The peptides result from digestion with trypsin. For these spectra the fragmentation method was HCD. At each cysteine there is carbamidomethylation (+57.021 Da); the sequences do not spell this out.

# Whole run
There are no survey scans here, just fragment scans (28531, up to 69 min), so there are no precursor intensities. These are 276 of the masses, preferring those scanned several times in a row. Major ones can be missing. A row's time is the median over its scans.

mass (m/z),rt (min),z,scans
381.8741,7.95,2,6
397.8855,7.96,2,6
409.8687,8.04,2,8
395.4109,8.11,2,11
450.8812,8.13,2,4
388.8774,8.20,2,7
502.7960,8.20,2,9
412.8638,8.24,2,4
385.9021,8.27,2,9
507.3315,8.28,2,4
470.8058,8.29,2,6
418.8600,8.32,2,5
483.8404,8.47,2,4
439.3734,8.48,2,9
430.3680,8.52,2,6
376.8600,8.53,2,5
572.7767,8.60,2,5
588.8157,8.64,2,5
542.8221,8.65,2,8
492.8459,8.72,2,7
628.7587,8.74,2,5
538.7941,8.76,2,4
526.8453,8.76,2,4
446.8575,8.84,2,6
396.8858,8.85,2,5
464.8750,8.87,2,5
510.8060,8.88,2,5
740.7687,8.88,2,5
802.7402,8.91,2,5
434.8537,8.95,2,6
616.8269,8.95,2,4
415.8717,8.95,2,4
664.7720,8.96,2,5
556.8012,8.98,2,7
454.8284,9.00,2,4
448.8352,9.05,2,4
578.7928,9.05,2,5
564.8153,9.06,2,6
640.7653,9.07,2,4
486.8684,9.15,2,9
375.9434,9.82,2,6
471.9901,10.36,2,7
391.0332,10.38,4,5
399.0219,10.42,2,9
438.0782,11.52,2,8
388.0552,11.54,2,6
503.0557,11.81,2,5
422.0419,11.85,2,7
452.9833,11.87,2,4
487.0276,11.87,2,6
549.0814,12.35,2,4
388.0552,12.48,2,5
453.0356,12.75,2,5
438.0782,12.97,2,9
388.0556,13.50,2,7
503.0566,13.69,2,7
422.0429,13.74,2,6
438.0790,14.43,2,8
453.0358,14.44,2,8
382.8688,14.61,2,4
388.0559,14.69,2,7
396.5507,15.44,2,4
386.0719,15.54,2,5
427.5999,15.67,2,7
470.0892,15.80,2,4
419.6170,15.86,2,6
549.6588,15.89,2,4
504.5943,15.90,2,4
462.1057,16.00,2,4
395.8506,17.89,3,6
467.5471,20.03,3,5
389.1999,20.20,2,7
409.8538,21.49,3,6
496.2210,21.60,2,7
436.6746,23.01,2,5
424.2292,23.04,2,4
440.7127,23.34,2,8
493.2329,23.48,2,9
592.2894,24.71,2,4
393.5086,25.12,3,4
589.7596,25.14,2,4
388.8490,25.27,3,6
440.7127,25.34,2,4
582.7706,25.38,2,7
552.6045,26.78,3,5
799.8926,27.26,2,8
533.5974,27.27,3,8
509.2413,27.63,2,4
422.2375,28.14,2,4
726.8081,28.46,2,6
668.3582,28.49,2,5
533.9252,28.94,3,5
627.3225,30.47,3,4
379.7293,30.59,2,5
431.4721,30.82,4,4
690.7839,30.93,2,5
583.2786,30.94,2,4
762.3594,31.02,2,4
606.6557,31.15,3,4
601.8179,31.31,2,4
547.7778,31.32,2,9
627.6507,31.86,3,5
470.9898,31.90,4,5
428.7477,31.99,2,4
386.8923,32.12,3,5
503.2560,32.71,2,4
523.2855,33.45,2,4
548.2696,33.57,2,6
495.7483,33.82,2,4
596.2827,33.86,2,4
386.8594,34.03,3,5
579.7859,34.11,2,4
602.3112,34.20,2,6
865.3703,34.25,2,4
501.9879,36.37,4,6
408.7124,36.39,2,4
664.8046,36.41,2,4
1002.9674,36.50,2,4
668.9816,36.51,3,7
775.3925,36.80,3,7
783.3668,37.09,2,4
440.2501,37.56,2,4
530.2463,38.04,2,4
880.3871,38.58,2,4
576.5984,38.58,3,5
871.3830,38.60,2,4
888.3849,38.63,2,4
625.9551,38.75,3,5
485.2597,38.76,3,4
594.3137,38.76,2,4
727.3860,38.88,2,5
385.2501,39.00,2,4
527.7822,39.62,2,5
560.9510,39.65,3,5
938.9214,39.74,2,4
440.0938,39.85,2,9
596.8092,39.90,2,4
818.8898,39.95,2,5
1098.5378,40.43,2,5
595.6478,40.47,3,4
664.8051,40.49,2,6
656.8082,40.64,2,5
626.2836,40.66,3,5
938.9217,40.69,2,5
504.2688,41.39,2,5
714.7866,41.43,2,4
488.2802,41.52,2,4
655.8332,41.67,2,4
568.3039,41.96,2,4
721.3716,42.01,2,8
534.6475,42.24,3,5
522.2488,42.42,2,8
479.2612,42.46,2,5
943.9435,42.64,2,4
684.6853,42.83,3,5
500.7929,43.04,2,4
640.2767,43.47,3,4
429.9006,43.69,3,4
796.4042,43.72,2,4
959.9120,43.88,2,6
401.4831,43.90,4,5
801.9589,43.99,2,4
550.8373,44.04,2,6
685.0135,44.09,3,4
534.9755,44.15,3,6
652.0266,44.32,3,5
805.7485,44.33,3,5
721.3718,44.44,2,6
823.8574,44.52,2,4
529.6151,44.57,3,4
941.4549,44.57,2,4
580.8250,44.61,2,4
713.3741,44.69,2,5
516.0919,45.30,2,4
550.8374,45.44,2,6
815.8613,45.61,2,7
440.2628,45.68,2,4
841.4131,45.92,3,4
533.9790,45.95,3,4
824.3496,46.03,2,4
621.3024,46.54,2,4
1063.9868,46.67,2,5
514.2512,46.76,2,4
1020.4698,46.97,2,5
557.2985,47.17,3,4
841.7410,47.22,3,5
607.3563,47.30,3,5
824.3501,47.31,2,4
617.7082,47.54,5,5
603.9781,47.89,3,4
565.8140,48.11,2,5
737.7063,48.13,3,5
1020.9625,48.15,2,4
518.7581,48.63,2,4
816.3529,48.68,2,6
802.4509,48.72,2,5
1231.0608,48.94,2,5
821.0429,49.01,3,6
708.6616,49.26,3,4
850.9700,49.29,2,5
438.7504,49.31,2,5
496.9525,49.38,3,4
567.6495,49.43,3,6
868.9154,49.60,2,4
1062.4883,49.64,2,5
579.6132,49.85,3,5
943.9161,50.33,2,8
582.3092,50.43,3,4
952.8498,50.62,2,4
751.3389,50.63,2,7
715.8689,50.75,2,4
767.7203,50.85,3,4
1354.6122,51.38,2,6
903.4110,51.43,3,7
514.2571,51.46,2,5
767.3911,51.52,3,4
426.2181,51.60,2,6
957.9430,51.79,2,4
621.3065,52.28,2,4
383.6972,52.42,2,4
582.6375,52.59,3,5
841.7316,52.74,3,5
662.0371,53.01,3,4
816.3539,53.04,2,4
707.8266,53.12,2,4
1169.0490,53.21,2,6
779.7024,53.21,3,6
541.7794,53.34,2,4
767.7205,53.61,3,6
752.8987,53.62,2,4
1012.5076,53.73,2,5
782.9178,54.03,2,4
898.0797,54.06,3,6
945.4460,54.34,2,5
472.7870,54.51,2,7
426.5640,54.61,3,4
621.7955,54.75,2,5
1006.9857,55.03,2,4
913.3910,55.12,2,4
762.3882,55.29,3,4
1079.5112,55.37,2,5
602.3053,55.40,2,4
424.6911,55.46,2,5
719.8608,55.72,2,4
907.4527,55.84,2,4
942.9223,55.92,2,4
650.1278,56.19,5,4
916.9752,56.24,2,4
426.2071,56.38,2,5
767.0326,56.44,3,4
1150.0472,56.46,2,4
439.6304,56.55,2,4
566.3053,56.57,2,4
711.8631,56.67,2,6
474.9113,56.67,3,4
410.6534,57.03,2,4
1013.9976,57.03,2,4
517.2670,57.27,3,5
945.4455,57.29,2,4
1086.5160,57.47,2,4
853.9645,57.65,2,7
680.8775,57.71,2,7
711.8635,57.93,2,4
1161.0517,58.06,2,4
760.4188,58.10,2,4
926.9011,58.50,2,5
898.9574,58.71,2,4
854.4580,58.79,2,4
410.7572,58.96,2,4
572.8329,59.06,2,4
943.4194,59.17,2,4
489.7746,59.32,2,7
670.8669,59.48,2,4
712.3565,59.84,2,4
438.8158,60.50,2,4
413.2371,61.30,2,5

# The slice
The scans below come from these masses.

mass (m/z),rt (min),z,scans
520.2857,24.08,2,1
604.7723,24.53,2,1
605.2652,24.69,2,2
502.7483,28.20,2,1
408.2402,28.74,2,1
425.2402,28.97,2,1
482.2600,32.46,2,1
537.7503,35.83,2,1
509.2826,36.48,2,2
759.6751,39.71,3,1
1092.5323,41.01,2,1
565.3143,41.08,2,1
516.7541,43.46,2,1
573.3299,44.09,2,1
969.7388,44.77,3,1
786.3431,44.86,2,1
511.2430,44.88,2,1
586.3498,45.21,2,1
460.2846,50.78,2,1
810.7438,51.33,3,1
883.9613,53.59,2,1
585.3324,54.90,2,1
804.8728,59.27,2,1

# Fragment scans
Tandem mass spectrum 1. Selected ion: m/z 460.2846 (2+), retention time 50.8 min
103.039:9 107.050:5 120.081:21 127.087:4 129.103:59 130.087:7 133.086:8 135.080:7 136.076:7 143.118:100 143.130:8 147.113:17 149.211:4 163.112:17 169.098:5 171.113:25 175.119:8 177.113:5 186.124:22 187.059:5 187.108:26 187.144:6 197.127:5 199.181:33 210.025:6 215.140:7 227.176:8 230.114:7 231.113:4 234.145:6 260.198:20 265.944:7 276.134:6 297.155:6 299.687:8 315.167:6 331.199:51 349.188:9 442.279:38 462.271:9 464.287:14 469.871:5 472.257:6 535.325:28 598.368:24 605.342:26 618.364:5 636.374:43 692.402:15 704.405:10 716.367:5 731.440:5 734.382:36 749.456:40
Annotation:
147.113	y1
260.198	y2
464.287	y4
535.325	y5
636.374	y6
749.456	y7
171.113	b2
129.103	y1-H2O
130.087	y1-NH3
618.364	y6-H2O
731.440	y7-H2O
143.118	a2
230.114	internal-TAG
276.134	internal-AGF
120.081	imm F
Best match: GILTAGFLK (prob. 98%)

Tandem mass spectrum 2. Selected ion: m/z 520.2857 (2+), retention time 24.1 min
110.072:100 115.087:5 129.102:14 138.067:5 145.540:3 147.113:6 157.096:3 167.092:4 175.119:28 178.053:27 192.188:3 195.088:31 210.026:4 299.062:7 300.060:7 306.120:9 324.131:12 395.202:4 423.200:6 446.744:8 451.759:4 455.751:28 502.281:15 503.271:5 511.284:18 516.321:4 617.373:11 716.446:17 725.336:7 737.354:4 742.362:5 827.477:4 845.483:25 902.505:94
Annotation:
175.119	y1
516.321	y4
617.373	y5
716.446	y6
845.483	y7
902.505	y8
451.759	y8^2+
195.088	b2
324.131	b3
423.200	b4
737.354	b7
827.477	y7-H2O
306.120	b3-H2O
167.092	a2
395.202	a4
511.284	p-H2O^2+
110.072	imm H
Best match: HGEVTNVKR (prob. 99%)

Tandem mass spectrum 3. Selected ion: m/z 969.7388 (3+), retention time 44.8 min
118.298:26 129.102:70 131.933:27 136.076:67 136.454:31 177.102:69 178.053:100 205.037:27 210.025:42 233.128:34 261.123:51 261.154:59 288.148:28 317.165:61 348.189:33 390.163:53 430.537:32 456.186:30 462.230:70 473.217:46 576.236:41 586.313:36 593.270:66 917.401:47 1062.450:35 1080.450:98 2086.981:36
Annotation:
261.154	y2
348.189	y3
462.230	y4
593.270	y5
473.217	b5
917.401	b9
1080.450	b10
129.102	y1-H2O
576.236	y5-NH3
456.186	b5-NH3
1062.450	b10-H2O
233.128	internal-YP-CO
261.123	internal-YP
288.148	internal-RM
390.163	internal-PYE
136.076	imm Y
Best match: MGGVQLESDYPYEADN(deam)NNCRMNSNK (prob. 30%) or MGGVQLESDYPYEADNN(deam)NCRMNSNK (prob. 20%) or MGGVQLESDYPYEADNNN(deam)CRMNSNK (prob. 20%) or MGGVQLESDYPYEADNNNCRMN(deam)SNK (prob. 10%)

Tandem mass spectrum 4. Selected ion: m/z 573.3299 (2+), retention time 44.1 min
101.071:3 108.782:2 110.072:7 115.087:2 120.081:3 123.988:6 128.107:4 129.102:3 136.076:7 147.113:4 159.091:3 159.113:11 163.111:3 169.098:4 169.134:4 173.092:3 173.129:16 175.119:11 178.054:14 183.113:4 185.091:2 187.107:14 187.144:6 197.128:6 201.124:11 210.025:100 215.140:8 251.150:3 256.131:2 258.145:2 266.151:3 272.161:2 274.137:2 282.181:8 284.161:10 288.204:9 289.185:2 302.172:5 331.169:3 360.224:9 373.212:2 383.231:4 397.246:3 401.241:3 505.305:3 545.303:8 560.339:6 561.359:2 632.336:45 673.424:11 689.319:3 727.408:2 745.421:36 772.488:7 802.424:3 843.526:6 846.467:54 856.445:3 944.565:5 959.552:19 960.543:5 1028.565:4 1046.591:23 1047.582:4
Annotation:
175.119	y1
288.204	y2
545.303	y4
632.336	y5
745.421	y6
373.212	y6^2+
846.467	y7
959.552	y8
1046.591	y9
187.107	b2
401.241	b4
727.408	y6-H2O
1028.565	y9-H2O
169.098	b2-H2O
282.181	b3-H2O
383.231	b4-H2O
159.113	a2
187.144	internal-LT-CO
197.128	internal-LT-H2O
215.140	internal-LT
101.071	imm Q
Best match: VSLTLSQEIR (prob. 99%)
Another precursor seems to contribute: VTTAVLSIAAAK, 2+, precursor 572.85. Ions: y1 147.113, b2 201.124, y3 289.185, b3 302.172, y4 360.224, y6 560.339, y7 673.424, y8 772.488, y9 843.526

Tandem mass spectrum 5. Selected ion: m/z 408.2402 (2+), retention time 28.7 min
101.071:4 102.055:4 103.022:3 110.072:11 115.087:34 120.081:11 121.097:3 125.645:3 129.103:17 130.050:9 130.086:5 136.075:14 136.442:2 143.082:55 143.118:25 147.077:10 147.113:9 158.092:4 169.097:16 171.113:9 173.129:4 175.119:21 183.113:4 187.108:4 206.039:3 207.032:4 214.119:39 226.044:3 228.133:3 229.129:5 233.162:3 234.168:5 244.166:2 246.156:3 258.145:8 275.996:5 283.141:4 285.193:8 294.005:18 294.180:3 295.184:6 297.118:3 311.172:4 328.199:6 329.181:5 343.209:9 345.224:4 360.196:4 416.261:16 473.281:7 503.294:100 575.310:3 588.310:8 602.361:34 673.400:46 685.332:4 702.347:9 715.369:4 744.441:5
Annotation:
175.119	y1
246.156	y2
345.224	y3
416.261	y4
503.294	y5
602.361	y6
673.400	y7
744.441	y8
143.082	b2
214.119	b3
158.092	y1-NH3
229.129	y2-NH3
328.199	y3-NH3
115.087	a2
143.118	internal-AV-CO
169.097	internal-VS-H2O
171.113	internal-AV
187.108	internal-VS
258.145	internal-AVS
329.181	internal-AAVS
Best match: AAAVSAVAR (prob. 99%)

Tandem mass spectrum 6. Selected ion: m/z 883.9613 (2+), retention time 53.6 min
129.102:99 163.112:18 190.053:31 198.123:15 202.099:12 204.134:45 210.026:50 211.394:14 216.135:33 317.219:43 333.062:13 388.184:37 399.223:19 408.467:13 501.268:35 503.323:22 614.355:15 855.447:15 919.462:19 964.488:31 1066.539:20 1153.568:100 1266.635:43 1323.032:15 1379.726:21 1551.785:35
Annotation:
204.134	y2
317.219	y3
503.323	y5
919.462	y9
1066.539	y10
1153.568	y11
1266.635	y12
1379.726	y13
1551.785	y15
216.135	b2
388.184	b4
501.268	b5
614.355	b6
129.102	y1-H2O
198.123	b2-H2O
399.223	internal-GDLI
Best match: SKGDLISFDSVDSVLGK (prob. 99%)

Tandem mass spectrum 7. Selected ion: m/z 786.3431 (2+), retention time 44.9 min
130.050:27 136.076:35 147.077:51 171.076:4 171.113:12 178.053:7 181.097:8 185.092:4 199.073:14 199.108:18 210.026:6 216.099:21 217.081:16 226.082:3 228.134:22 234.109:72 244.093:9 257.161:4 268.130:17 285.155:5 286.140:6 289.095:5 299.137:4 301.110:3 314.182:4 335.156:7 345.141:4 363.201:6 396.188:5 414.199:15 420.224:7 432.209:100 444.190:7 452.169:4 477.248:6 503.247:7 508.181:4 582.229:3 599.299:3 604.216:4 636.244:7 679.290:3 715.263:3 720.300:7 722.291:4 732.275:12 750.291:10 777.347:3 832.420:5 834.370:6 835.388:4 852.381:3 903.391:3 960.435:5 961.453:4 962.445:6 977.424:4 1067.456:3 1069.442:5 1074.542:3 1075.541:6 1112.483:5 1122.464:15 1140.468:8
Annotation:
147.077	y1
234.109	y2
335.156	y3
432.209	y4
503.247	y5
720.300	y7
1067.456	y10
228.134	b3
1069.442	b11
1140.468	b12
130.050	y1-NH3
216.099	y2-H2O
217.081	y2-NH3
414.199	y4-H2O
1122.464	b12-H2O
1112.483	a12
171.113	internal-GL
181.097	internal-PT-H2O
185.092	internal-PS
199.108	internal-PT
268.130	internal-PTS-H2O
286.140	internal-PTS
289.095	internal-CGA
299.137	internal-GGPS
636.244	internal-PSYCGA
136.076	imm Y
Best match: GGLYGGPSYCGAPTSQ (prob. 99%)

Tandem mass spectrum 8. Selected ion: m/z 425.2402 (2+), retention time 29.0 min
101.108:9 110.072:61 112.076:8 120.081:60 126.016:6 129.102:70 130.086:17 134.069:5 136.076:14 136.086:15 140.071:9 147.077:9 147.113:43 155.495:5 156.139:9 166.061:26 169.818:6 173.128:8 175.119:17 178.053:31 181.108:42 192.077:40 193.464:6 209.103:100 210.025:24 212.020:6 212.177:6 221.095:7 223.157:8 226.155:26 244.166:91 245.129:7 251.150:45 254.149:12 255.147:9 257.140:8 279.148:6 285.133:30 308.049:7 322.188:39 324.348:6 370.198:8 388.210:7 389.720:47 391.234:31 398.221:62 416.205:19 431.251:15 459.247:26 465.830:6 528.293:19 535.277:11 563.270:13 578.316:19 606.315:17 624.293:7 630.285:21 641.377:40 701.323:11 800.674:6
Annotation:
147.113	y1
244.166	y2
391.234	y3
528.293	y4
641.377	y5
389.720	y6^2+
209.103	b2
322.188	b3
459.247	b4
606.315	b5
129.102	y1-H2O
130.086	y1-NH3
226.155	y2-H2O
181.108	a2
431.251	a4
578.316	a5
223.157	internal-HL-CO
245.129	internal-FP
251.150	internal-HL
257.140	internal-HF-CO
285.133	internal-HF
388.210	internal-HLH
398.221	internal-LHF
535.277	internal-HLHF
101.108	imm K
110.072	imm H
120.081	imm F
Best match: AHLHFPK (prob. 99%)

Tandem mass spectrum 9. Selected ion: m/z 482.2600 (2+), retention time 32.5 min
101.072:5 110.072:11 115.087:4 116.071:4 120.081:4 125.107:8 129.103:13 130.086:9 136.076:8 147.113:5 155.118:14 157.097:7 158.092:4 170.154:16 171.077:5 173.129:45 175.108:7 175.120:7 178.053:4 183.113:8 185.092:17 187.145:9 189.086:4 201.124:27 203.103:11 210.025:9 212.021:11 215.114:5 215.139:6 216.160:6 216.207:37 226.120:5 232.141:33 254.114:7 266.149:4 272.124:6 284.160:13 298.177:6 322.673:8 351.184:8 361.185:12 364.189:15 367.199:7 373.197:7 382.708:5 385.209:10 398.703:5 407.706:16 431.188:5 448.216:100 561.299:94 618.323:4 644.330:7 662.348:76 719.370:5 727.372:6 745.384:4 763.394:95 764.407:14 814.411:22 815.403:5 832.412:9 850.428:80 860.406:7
Annotation:
175.120	y1
232.141	y2
361.185	y3
448.216	y4
561.299	y5
662.348	y6
763.394	y7
850.428	y8
201.124	b2
158.092	y1-NH3
215.114	y2-NH3
431.188	y4-NH3
322.673	y6-H2O^2+
745.384	y7-H2O
373.197	y7-H2O^2+
832.412	y8-H2O
183.113	b2-H2O
284.160	b3-H2O
385.209	b4-H2O
173.129	a2
171.077	internal-ST-H2O
175.108	internal-TT-CO
185.092	internal-TT-H2O
187.145	internal-TL-CO
189.086	internal-ST
203.103	internal-TT
215.139	internal-TL
Best match: LSTTLSEGR (prob. 99%)

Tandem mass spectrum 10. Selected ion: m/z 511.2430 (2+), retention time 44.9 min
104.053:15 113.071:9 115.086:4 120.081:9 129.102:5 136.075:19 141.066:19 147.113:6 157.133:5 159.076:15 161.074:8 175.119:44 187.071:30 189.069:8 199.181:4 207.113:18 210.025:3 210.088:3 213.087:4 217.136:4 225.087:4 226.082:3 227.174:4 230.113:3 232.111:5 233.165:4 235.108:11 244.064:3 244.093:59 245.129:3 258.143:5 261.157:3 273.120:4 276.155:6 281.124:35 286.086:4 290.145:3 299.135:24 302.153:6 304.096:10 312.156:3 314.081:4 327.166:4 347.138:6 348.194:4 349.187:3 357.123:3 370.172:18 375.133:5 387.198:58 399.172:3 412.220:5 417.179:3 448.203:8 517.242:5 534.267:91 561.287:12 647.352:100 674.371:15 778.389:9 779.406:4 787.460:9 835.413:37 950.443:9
Annotation:
175.119	y1
290.145	y2
387.198	y3
534.267	y4
647.352	y5
778.389	y6
835.413	y7
950.443	y8
187.071	b2
244.093	b3
375.133	b4
273.120	y2-NH3
370.172	y3-NH3
517.242	y4-NH3
226.082	b3-H2O
357.123	b4-H2O
159.076	a2
347.138	a4
161.074	internal-GM-CO
189.069	internal-GM
213.087	internal-PD
245.129	internal-FP
302.153	internal-GML
304.096	internal-DGM
417.179	internal-DGML
104.053	imm M
120.081	imm F
Best match: ADGMLFPDR (prob. 99%)

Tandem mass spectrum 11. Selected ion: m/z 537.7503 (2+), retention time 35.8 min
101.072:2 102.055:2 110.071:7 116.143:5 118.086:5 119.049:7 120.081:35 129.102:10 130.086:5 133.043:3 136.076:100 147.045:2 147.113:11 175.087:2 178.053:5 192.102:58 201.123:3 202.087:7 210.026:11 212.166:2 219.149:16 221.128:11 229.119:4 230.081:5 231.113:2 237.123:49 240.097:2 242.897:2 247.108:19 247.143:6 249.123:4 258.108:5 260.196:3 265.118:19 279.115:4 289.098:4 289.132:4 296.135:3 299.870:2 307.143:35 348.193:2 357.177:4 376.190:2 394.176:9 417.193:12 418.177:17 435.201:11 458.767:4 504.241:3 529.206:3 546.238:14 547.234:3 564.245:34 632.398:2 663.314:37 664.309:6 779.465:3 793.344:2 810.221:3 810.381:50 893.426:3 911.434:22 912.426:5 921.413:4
Annotation:
147.113	y1
307.143	y2
435.201	y3
564.245	y4
663.314	y5
810.381	y6
911.434	y7
265.118	b2
129.102	y1-H2O
130.086	y1-NH3
289.132	y2-H2O
417.193	y3-H2O
418.177	y3-NH3
546.238	y4-H2O
893.426	y7-H2O
247.108	b2-H2O
394.176	b3-H2O
237.123	a2
201.123	internal-VE-CO
219.149	internal-FV-CO
221.128	internal-TF-CO
229.119	internal-VE
231.113	internal-TF-H2O
240.097	internal-EQ-H2O
247.143	internal-FV
249.123	internal-TF
258.108	internal-EQ
289.098	internal-QC
348.193	internal-TFV
357.177	internal-VEQ
376.190	internal-FVE
101.072	imm Q
102.055	imm E
120.081	imm F
133.043	imm C(cam)
136.076	imm Y
Best match: YTFVEQCK (prob. 99%)

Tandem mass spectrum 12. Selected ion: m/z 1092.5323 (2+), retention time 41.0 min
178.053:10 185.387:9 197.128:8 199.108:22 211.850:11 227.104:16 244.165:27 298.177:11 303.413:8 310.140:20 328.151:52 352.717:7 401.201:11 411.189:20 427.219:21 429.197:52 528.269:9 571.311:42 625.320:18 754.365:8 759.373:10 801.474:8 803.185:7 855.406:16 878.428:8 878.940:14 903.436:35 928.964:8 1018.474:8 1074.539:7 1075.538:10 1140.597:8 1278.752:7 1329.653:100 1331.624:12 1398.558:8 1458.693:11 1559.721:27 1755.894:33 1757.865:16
Annotation:
244.165	y2
571.311	y5
759.373	y7
903.436	y9
1018.474	y10
1329.653	y13
1458.693	y14
1559.721	y15
1755.894	y17
878.428	y17^2+
928.964	y18^2+
199.108	b2
328.151	b3
429.197	b4
625.320	b6
855.406	b8
310.140	b3-H2O
411.189	b4-H2O
401.201	a4
197.128	internal-PV
227.104	internal-PE
298.177	internal-TPV
427.219	internal-ETPV
Best match: TPETPVTEPITN(deam)GSSTPETPK (prob. 99%)

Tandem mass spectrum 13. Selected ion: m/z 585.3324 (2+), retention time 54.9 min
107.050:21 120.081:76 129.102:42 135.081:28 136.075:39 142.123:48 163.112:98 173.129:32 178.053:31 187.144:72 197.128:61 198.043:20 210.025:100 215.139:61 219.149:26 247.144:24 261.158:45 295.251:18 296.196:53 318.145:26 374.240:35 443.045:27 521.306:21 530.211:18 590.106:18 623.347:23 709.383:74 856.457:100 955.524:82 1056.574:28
Annotation:
261.158	y2
374.240	y3
521.306	y4
709.383	y6
856.457	y7
955.524	y8
1056.574	y9
215.139	b2
129.102	y1-H2O
197.128	b2-H2O
296.196	b3-H2O
187.144	a2
219.149	internal-VF-CO
247.144	internal-VF
120.081	imm F
Best match: LTVFSTFLNK (prob. 99%)

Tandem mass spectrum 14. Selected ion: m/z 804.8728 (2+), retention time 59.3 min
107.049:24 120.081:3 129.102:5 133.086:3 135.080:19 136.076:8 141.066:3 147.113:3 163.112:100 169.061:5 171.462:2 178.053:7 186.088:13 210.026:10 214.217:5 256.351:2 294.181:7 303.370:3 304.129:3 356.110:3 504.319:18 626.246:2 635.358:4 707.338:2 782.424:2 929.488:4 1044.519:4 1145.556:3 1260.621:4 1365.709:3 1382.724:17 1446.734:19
Annotation:
147.113	y1
294.181	y2
504.319	y4
635.358	y5
782.424	y6
929.488	y7
1044.519	y8
1145.556	y9
186.088	b2
129.102	y1-H2O
169.061	b2-NH3
120.081	imm F
136.076	imm Y
Best match: ANYDTDFFMPIFK (prob. 99%)

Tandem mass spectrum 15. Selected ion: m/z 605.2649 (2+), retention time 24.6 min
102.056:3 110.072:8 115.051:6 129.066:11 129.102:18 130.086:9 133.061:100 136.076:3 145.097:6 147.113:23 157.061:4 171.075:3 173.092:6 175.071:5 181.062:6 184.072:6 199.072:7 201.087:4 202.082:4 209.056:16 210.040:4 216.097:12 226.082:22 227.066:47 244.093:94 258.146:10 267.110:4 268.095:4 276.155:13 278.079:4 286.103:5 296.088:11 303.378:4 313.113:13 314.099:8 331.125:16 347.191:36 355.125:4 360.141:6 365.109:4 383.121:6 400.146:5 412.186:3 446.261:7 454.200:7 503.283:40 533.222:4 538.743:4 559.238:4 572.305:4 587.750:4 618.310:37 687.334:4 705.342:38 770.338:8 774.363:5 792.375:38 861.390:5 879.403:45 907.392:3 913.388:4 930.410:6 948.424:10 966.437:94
Annotation:
147.113	y1
276.155	y2
347.191	y3
446.261	y4
503.283	y5
618.310	y6
705.342	y7
792.375	y8
879.403	y9
966.437	y10
244.093	b2
331.125	b3
129.102	y1-H2O
130.086	y1-NH3
258.146	y2-H2O
687.334	y7-H2O
774.363	y8-H2O
861.390	y9-H2O
948.424	y10-H2O
538.743	y11-H2O^2+
226.082	b2-H2O
227.066	b2-NH3
313.113	b3-H2O
314.099	b3-NH3
400.146	b4-H2O
216.097	a2
157.061	internal-SS-H2O
173.092	internal-AE-CO
175.071	internal-SS
201.087	internal-AE
102.056	imm E
Best match: DQSSSSN(deam)GVAEK (prob. 99%)

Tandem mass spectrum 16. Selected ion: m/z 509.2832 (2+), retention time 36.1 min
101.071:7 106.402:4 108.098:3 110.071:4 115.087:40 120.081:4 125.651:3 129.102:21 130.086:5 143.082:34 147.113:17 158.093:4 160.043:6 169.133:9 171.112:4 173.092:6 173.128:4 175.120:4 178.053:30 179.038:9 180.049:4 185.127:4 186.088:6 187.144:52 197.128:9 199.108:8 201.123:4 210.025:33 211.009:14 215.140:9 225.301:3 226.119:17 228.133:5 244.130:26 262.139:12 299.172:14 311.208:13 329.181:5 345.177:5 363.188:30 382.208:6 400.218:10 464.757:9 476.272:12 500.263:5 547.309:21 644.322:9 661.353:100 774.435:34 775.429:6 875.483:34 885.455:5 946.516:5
Annotation:
147.113	y1
262.139	y2
363.188	y3
476.272	y4
547.309	y5
661.353	y6
774.435	y7
875.483	y8
946.516	y9
143.082	b2
244.130	b3
129.102	y1-H2O
130.086	y1-NH3
345.177	y3-H2O
644.322	y6-NH3
464.757	y9-H2O^2+
226.119	b3-H2O
115.087	a2
158.093	internal-NA-CO
173.092	internal-AT
185.127	internal-AL
186.088	internal-NA
187.144	internal-TI-CO
197.128	internal-TI-H2O
215.140	internal-TI
228.133	internal-IN
299.172	internal-INA
329.181	internal-TIN
400.218	internal-ATIN
Best match: AATINALTDK (prob. 99%)

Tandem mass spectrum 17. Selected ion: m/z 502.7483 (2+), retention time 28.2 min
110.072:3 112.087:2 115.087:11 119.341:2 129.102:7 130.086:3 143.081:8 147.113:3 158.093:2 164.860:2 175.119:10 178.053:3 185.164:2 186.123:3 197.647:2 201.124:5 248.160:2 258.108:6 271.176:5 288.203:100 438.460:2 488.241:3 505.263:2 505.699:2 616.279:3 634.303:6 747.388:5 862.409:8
Annotation:
147.113	y1
248.160	y2
505.263	y4
634.303	y5
747.388	y6
862.409	y7
143.081	b2
258.108	b3
129.102	y1-H2O
130.086	y1-NH3
115.087	a2
Best match: AADLEQETK (prob. 99%)

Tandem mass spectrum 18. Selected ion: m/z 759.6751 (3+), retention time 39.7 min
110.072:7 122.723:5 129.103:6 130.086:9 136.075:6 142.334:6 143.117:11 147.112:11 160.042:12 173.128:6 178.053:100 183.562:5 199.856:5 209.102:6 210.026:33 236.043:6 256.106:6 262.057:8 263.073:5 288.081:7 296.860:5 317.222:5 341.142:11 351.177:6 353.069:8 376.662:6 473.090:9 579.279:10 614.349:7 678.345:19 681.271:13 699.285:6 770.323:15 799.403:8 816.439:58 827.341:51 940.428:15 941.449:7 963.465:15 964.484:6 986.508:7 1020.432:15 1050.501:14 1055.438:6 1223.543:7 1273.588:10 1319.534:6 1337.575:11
Annotation:
147.112	y1
317.222	y3
579.279	y5
678.345	y6
963.465	y9
1050.501	y10
1337.575	y13
209.102	b2
351.177	b4
256.106	b5^2+
699.285	b7
770.323	b8
827.341	b9
940.428	b10
1055.438	b11
129.103	y1-H2O
130.086	y1-NH3
614.349	y6-CH4SO
986.508	y10-CH4SO
1273.588	y13-CH4SO
681.271	b7-H2O
341.142	b7-H2O^2+
376.662	b8-H2O^2+
288.081	internal-DGD
110.072	imm H
Best match: HAAACSTAGIDGDSGDIVDM(ox)AVK (prob. 99%)

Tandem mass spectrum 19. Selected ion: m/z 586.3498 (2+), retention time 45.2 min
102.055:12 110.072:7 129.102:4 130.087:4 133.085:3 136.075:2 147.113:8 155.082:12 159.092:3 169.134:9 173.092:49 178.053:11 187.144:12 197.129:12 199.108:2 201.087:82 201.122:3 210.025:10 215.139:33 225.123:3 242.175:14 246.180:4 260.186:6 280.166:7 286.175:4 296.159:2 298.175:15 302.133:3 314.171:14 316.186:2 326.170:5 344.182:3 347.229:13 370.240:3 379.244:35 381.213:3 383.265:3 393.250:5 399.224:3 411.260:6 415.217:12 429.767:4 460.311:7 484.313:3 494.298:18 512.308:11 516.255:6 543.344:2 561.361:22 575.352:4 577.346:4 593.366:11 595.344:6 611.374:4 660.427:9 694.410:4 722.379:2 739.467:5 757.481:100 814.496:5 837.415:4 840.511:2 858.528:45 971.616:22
Annotation:
147.113	y1
246.180	y2
347.229	y3
460.311	y4
561.361	y5
660.427	y6
757.481	y7
379.244	y7^2+
858.528	y8
429.767	y8^2+
971.616	y9
201.087	b2
314.171	b3
415.217	b4
129.102	y1-H2O
130.087	y1-NH3
543.344	y5-H2O
739.467	y7-H2O
370.240	y7-H2O^2+
840.511	y8-H2O
296.159	b3-H2O
173.092	a2
286.175	a3
577.346	p-H2O^2+
169.134	internal-PV-CO
187.144	internal-IT-CO
197.129	internal-PV
199.108	internal-TP
201.122	internal-VT
215.139	internal-IT
280.166	internal-TPV-H2O
298.175	internal-TPV
316.186	internal-TLT
326.170	internal-EIT-H2O
344.182	internal-EIT
399.224	internal-TPVT
411.260	internal-ITPV
512.308	internal-PVTLT
611.374	internal-PVTLTV
102.055	imm E
Best match: AEITPVTLTVK (prob. 99%)

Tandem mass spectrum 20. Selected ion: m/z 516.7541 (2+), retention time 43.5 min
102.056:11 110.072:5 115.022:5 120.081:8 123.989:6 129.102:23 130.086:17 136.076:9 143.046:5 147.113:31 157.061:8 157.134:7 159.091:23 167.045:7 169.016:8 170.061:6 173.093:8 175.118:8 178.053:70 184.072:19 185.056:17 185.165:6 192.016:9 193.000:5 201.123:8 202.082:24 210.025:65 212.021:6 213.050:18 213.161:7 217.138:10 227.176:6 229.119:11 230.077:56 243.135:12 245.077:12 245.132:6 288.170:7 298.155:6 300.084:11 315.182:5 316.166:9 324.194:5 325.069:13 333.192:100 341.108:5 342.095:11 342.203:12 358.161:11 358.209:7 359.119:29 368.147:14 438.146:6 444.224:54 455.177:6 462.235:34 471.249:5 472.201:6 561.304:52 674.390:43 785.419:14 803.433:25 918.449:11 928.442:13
Annotation:
147.113	y1
333.192	y2
462.235	y3
561.304	y4
674.390	y5
803.433	y6
918.449	y7
230.077	b2
359.119	b3
472.201	b4
129.102	y1-H2O
130.086	y1-NH3
315.182	y2-H2O
316.166	y2-NH3
444.224	y3-H2O
785.419	y6-H2O
213.050	b2-NH3
341.108	b3-H2O
342.095	b3-NH3
455.177	b4-NH3
202.082	a2
185.165	internal-LV-CO
201.123	internal-VE-CO
213.161	internal-LV
229.119	internal-VE
243.135	internal-EL
245.077	internal-DE
324.194	internal-ELV-H2O
342.203	internal-ELV
358.161	internal-DEL
102.056	imm E
159.091	imm W
Best match: NDELVEWK (prob. 99%)

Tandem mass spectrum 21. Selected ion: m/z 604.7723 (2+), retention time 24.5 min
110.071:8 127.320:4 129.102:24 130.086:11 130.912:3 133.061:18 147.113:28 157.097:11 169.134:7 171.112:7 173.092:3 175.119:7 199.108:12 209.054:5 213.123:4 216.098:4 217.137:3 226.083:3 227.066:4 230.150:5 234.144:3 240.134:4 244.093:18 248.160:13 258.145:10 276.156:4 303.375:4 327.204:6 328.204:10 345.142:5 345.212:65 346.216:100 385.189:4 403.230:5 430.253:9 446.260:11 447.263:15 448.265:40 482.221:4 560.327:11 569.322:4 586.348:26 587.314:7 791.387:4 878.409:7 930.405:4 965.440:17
Compared with scan 15, this peptide measures about 0.99 Da lighter. Shared peaks include that scan's b2, y1, y2 and y4. Shifted by that mass: scan 15's y8 to 791.387.
Annotation:
147.113	y1
276.156	y2
446.260	y4
791.387	y8
244.093	b2
129.102	y1-H2O
130.086	y1-NH3
258.145	y2-H2O
226.083	b2-H2O
227.066	b2-NH3
216.098	a2
Best match: DQSSSSNGVAEK (prob. 99%)

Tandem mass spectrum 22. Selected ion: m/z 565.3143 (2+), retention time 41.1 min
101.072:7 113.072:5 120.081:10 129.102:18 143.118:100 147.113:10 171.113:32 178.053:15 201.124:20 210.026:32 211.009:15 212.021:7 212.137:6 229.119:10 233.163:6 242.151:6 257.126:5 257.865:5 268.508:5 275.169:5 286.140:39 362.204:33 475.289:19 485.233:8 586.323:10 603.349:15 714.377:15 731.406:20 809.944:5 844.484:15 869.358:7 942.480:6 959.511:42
Annotation:
147.113	y1
275.169	y2
362.204	y3
475.289	y4
603.349	y5
731.406	y6
844.484	y7
959.511	y8
171.113	b2
286.140	b3
129.102	y1-H2O
586.323	y5-NH3
714.377	y6-NH3
942.480	y8-NH3
143.118	a2
201.124	internal-IS
229.119	internal-ID
242.151	internal-LQ
257.126	internal-QQ
485.233	internal-DLQQ
101.072	imm Q
Best match: GIDLQQISQK (prob. 99%)

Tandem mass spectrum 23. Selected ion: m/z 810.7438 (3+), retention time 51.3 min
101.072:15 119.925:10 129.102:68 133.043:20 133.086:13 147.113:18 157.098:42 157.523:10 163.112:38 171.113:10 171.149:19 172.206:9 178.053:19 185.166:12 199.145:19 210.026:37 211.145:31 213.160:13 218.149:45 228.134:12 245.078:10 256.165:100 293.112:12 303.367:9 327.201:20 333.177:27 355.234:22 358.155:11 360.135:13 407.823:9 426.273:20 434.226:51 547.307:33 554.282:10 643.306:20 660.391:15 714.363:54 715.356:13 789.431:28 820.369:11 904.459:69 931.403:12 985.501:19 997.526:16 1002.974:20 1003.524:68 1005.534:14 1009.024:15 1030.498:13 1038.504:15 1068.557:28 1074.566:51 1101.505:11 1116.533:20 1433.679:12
Annotation:
147.113	y1
218.149	y2
333.177	y3
434.226	y4
547.307	y5
660.391	y6
789.431	y7
904.459	y8
1003.524	y9
1074.566	y10
1433.679	y13
1002.974	y18^2+
1038.504	y19^2+
157.098	b2
256.165	b3
355.234	b4
426.273	b5
997.526	b10
1068.557	b11
714.363	b14^2+
985.501	y9-H2O
129.102	a2
171.113	internal-VA
171.149	internal-VV-CO
199.145	internal-VV
245.078	internal-DE
360.135	internal-ACQ
101.072	imm Q
133.043	imm C(cam)
Best match: GVVVAANKEEACQAVDEILTDAK (prob. 99%)

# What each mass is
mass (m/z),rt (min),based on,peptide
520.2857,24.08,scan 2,HGEVTNVKR
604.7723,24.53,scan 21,DQSSSSNGVAEK
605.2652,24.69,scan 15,DQSSSSN(deam)GVAEK
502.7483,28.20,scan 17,AADLEQETK
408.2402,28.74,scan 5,AAAVSAVAR
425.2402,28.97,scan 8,AHLHFPK
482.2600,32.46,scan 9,LSTTLSEGR
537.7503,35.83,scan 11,YTFVEQCK
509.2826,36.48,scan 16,AATINALTDK
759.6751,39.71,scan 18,HAAACSTAGIDGDSGDIVDM(ox)AVK
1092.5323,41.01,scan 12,TPETPVTEPITN(deam)GSSTPETPK
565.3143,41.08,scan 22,GIDLQQISQK
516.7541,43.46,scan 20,NDELVEWK
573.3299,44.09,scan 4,VSLTLSQEIR
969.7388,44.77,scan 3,MGGVQLESDYPYEADN(deam)NNCRMNSNK (uncertain)
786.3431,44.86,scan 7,GGLYGGPSYCGAPTSQ
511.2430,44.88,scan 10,ADGMLFPDR
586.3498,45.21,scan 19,AEITPVTLTVK
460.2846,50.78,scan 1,GILTAGFLK
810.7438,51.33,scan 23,GVVVAANKEEACQAVDEILTDAK
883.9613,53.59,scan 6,SKGDLISFDSVDSVLGK
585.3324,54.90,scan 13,LTVFSTFLNK
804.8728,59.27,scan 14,ANYDTDFFMPIFK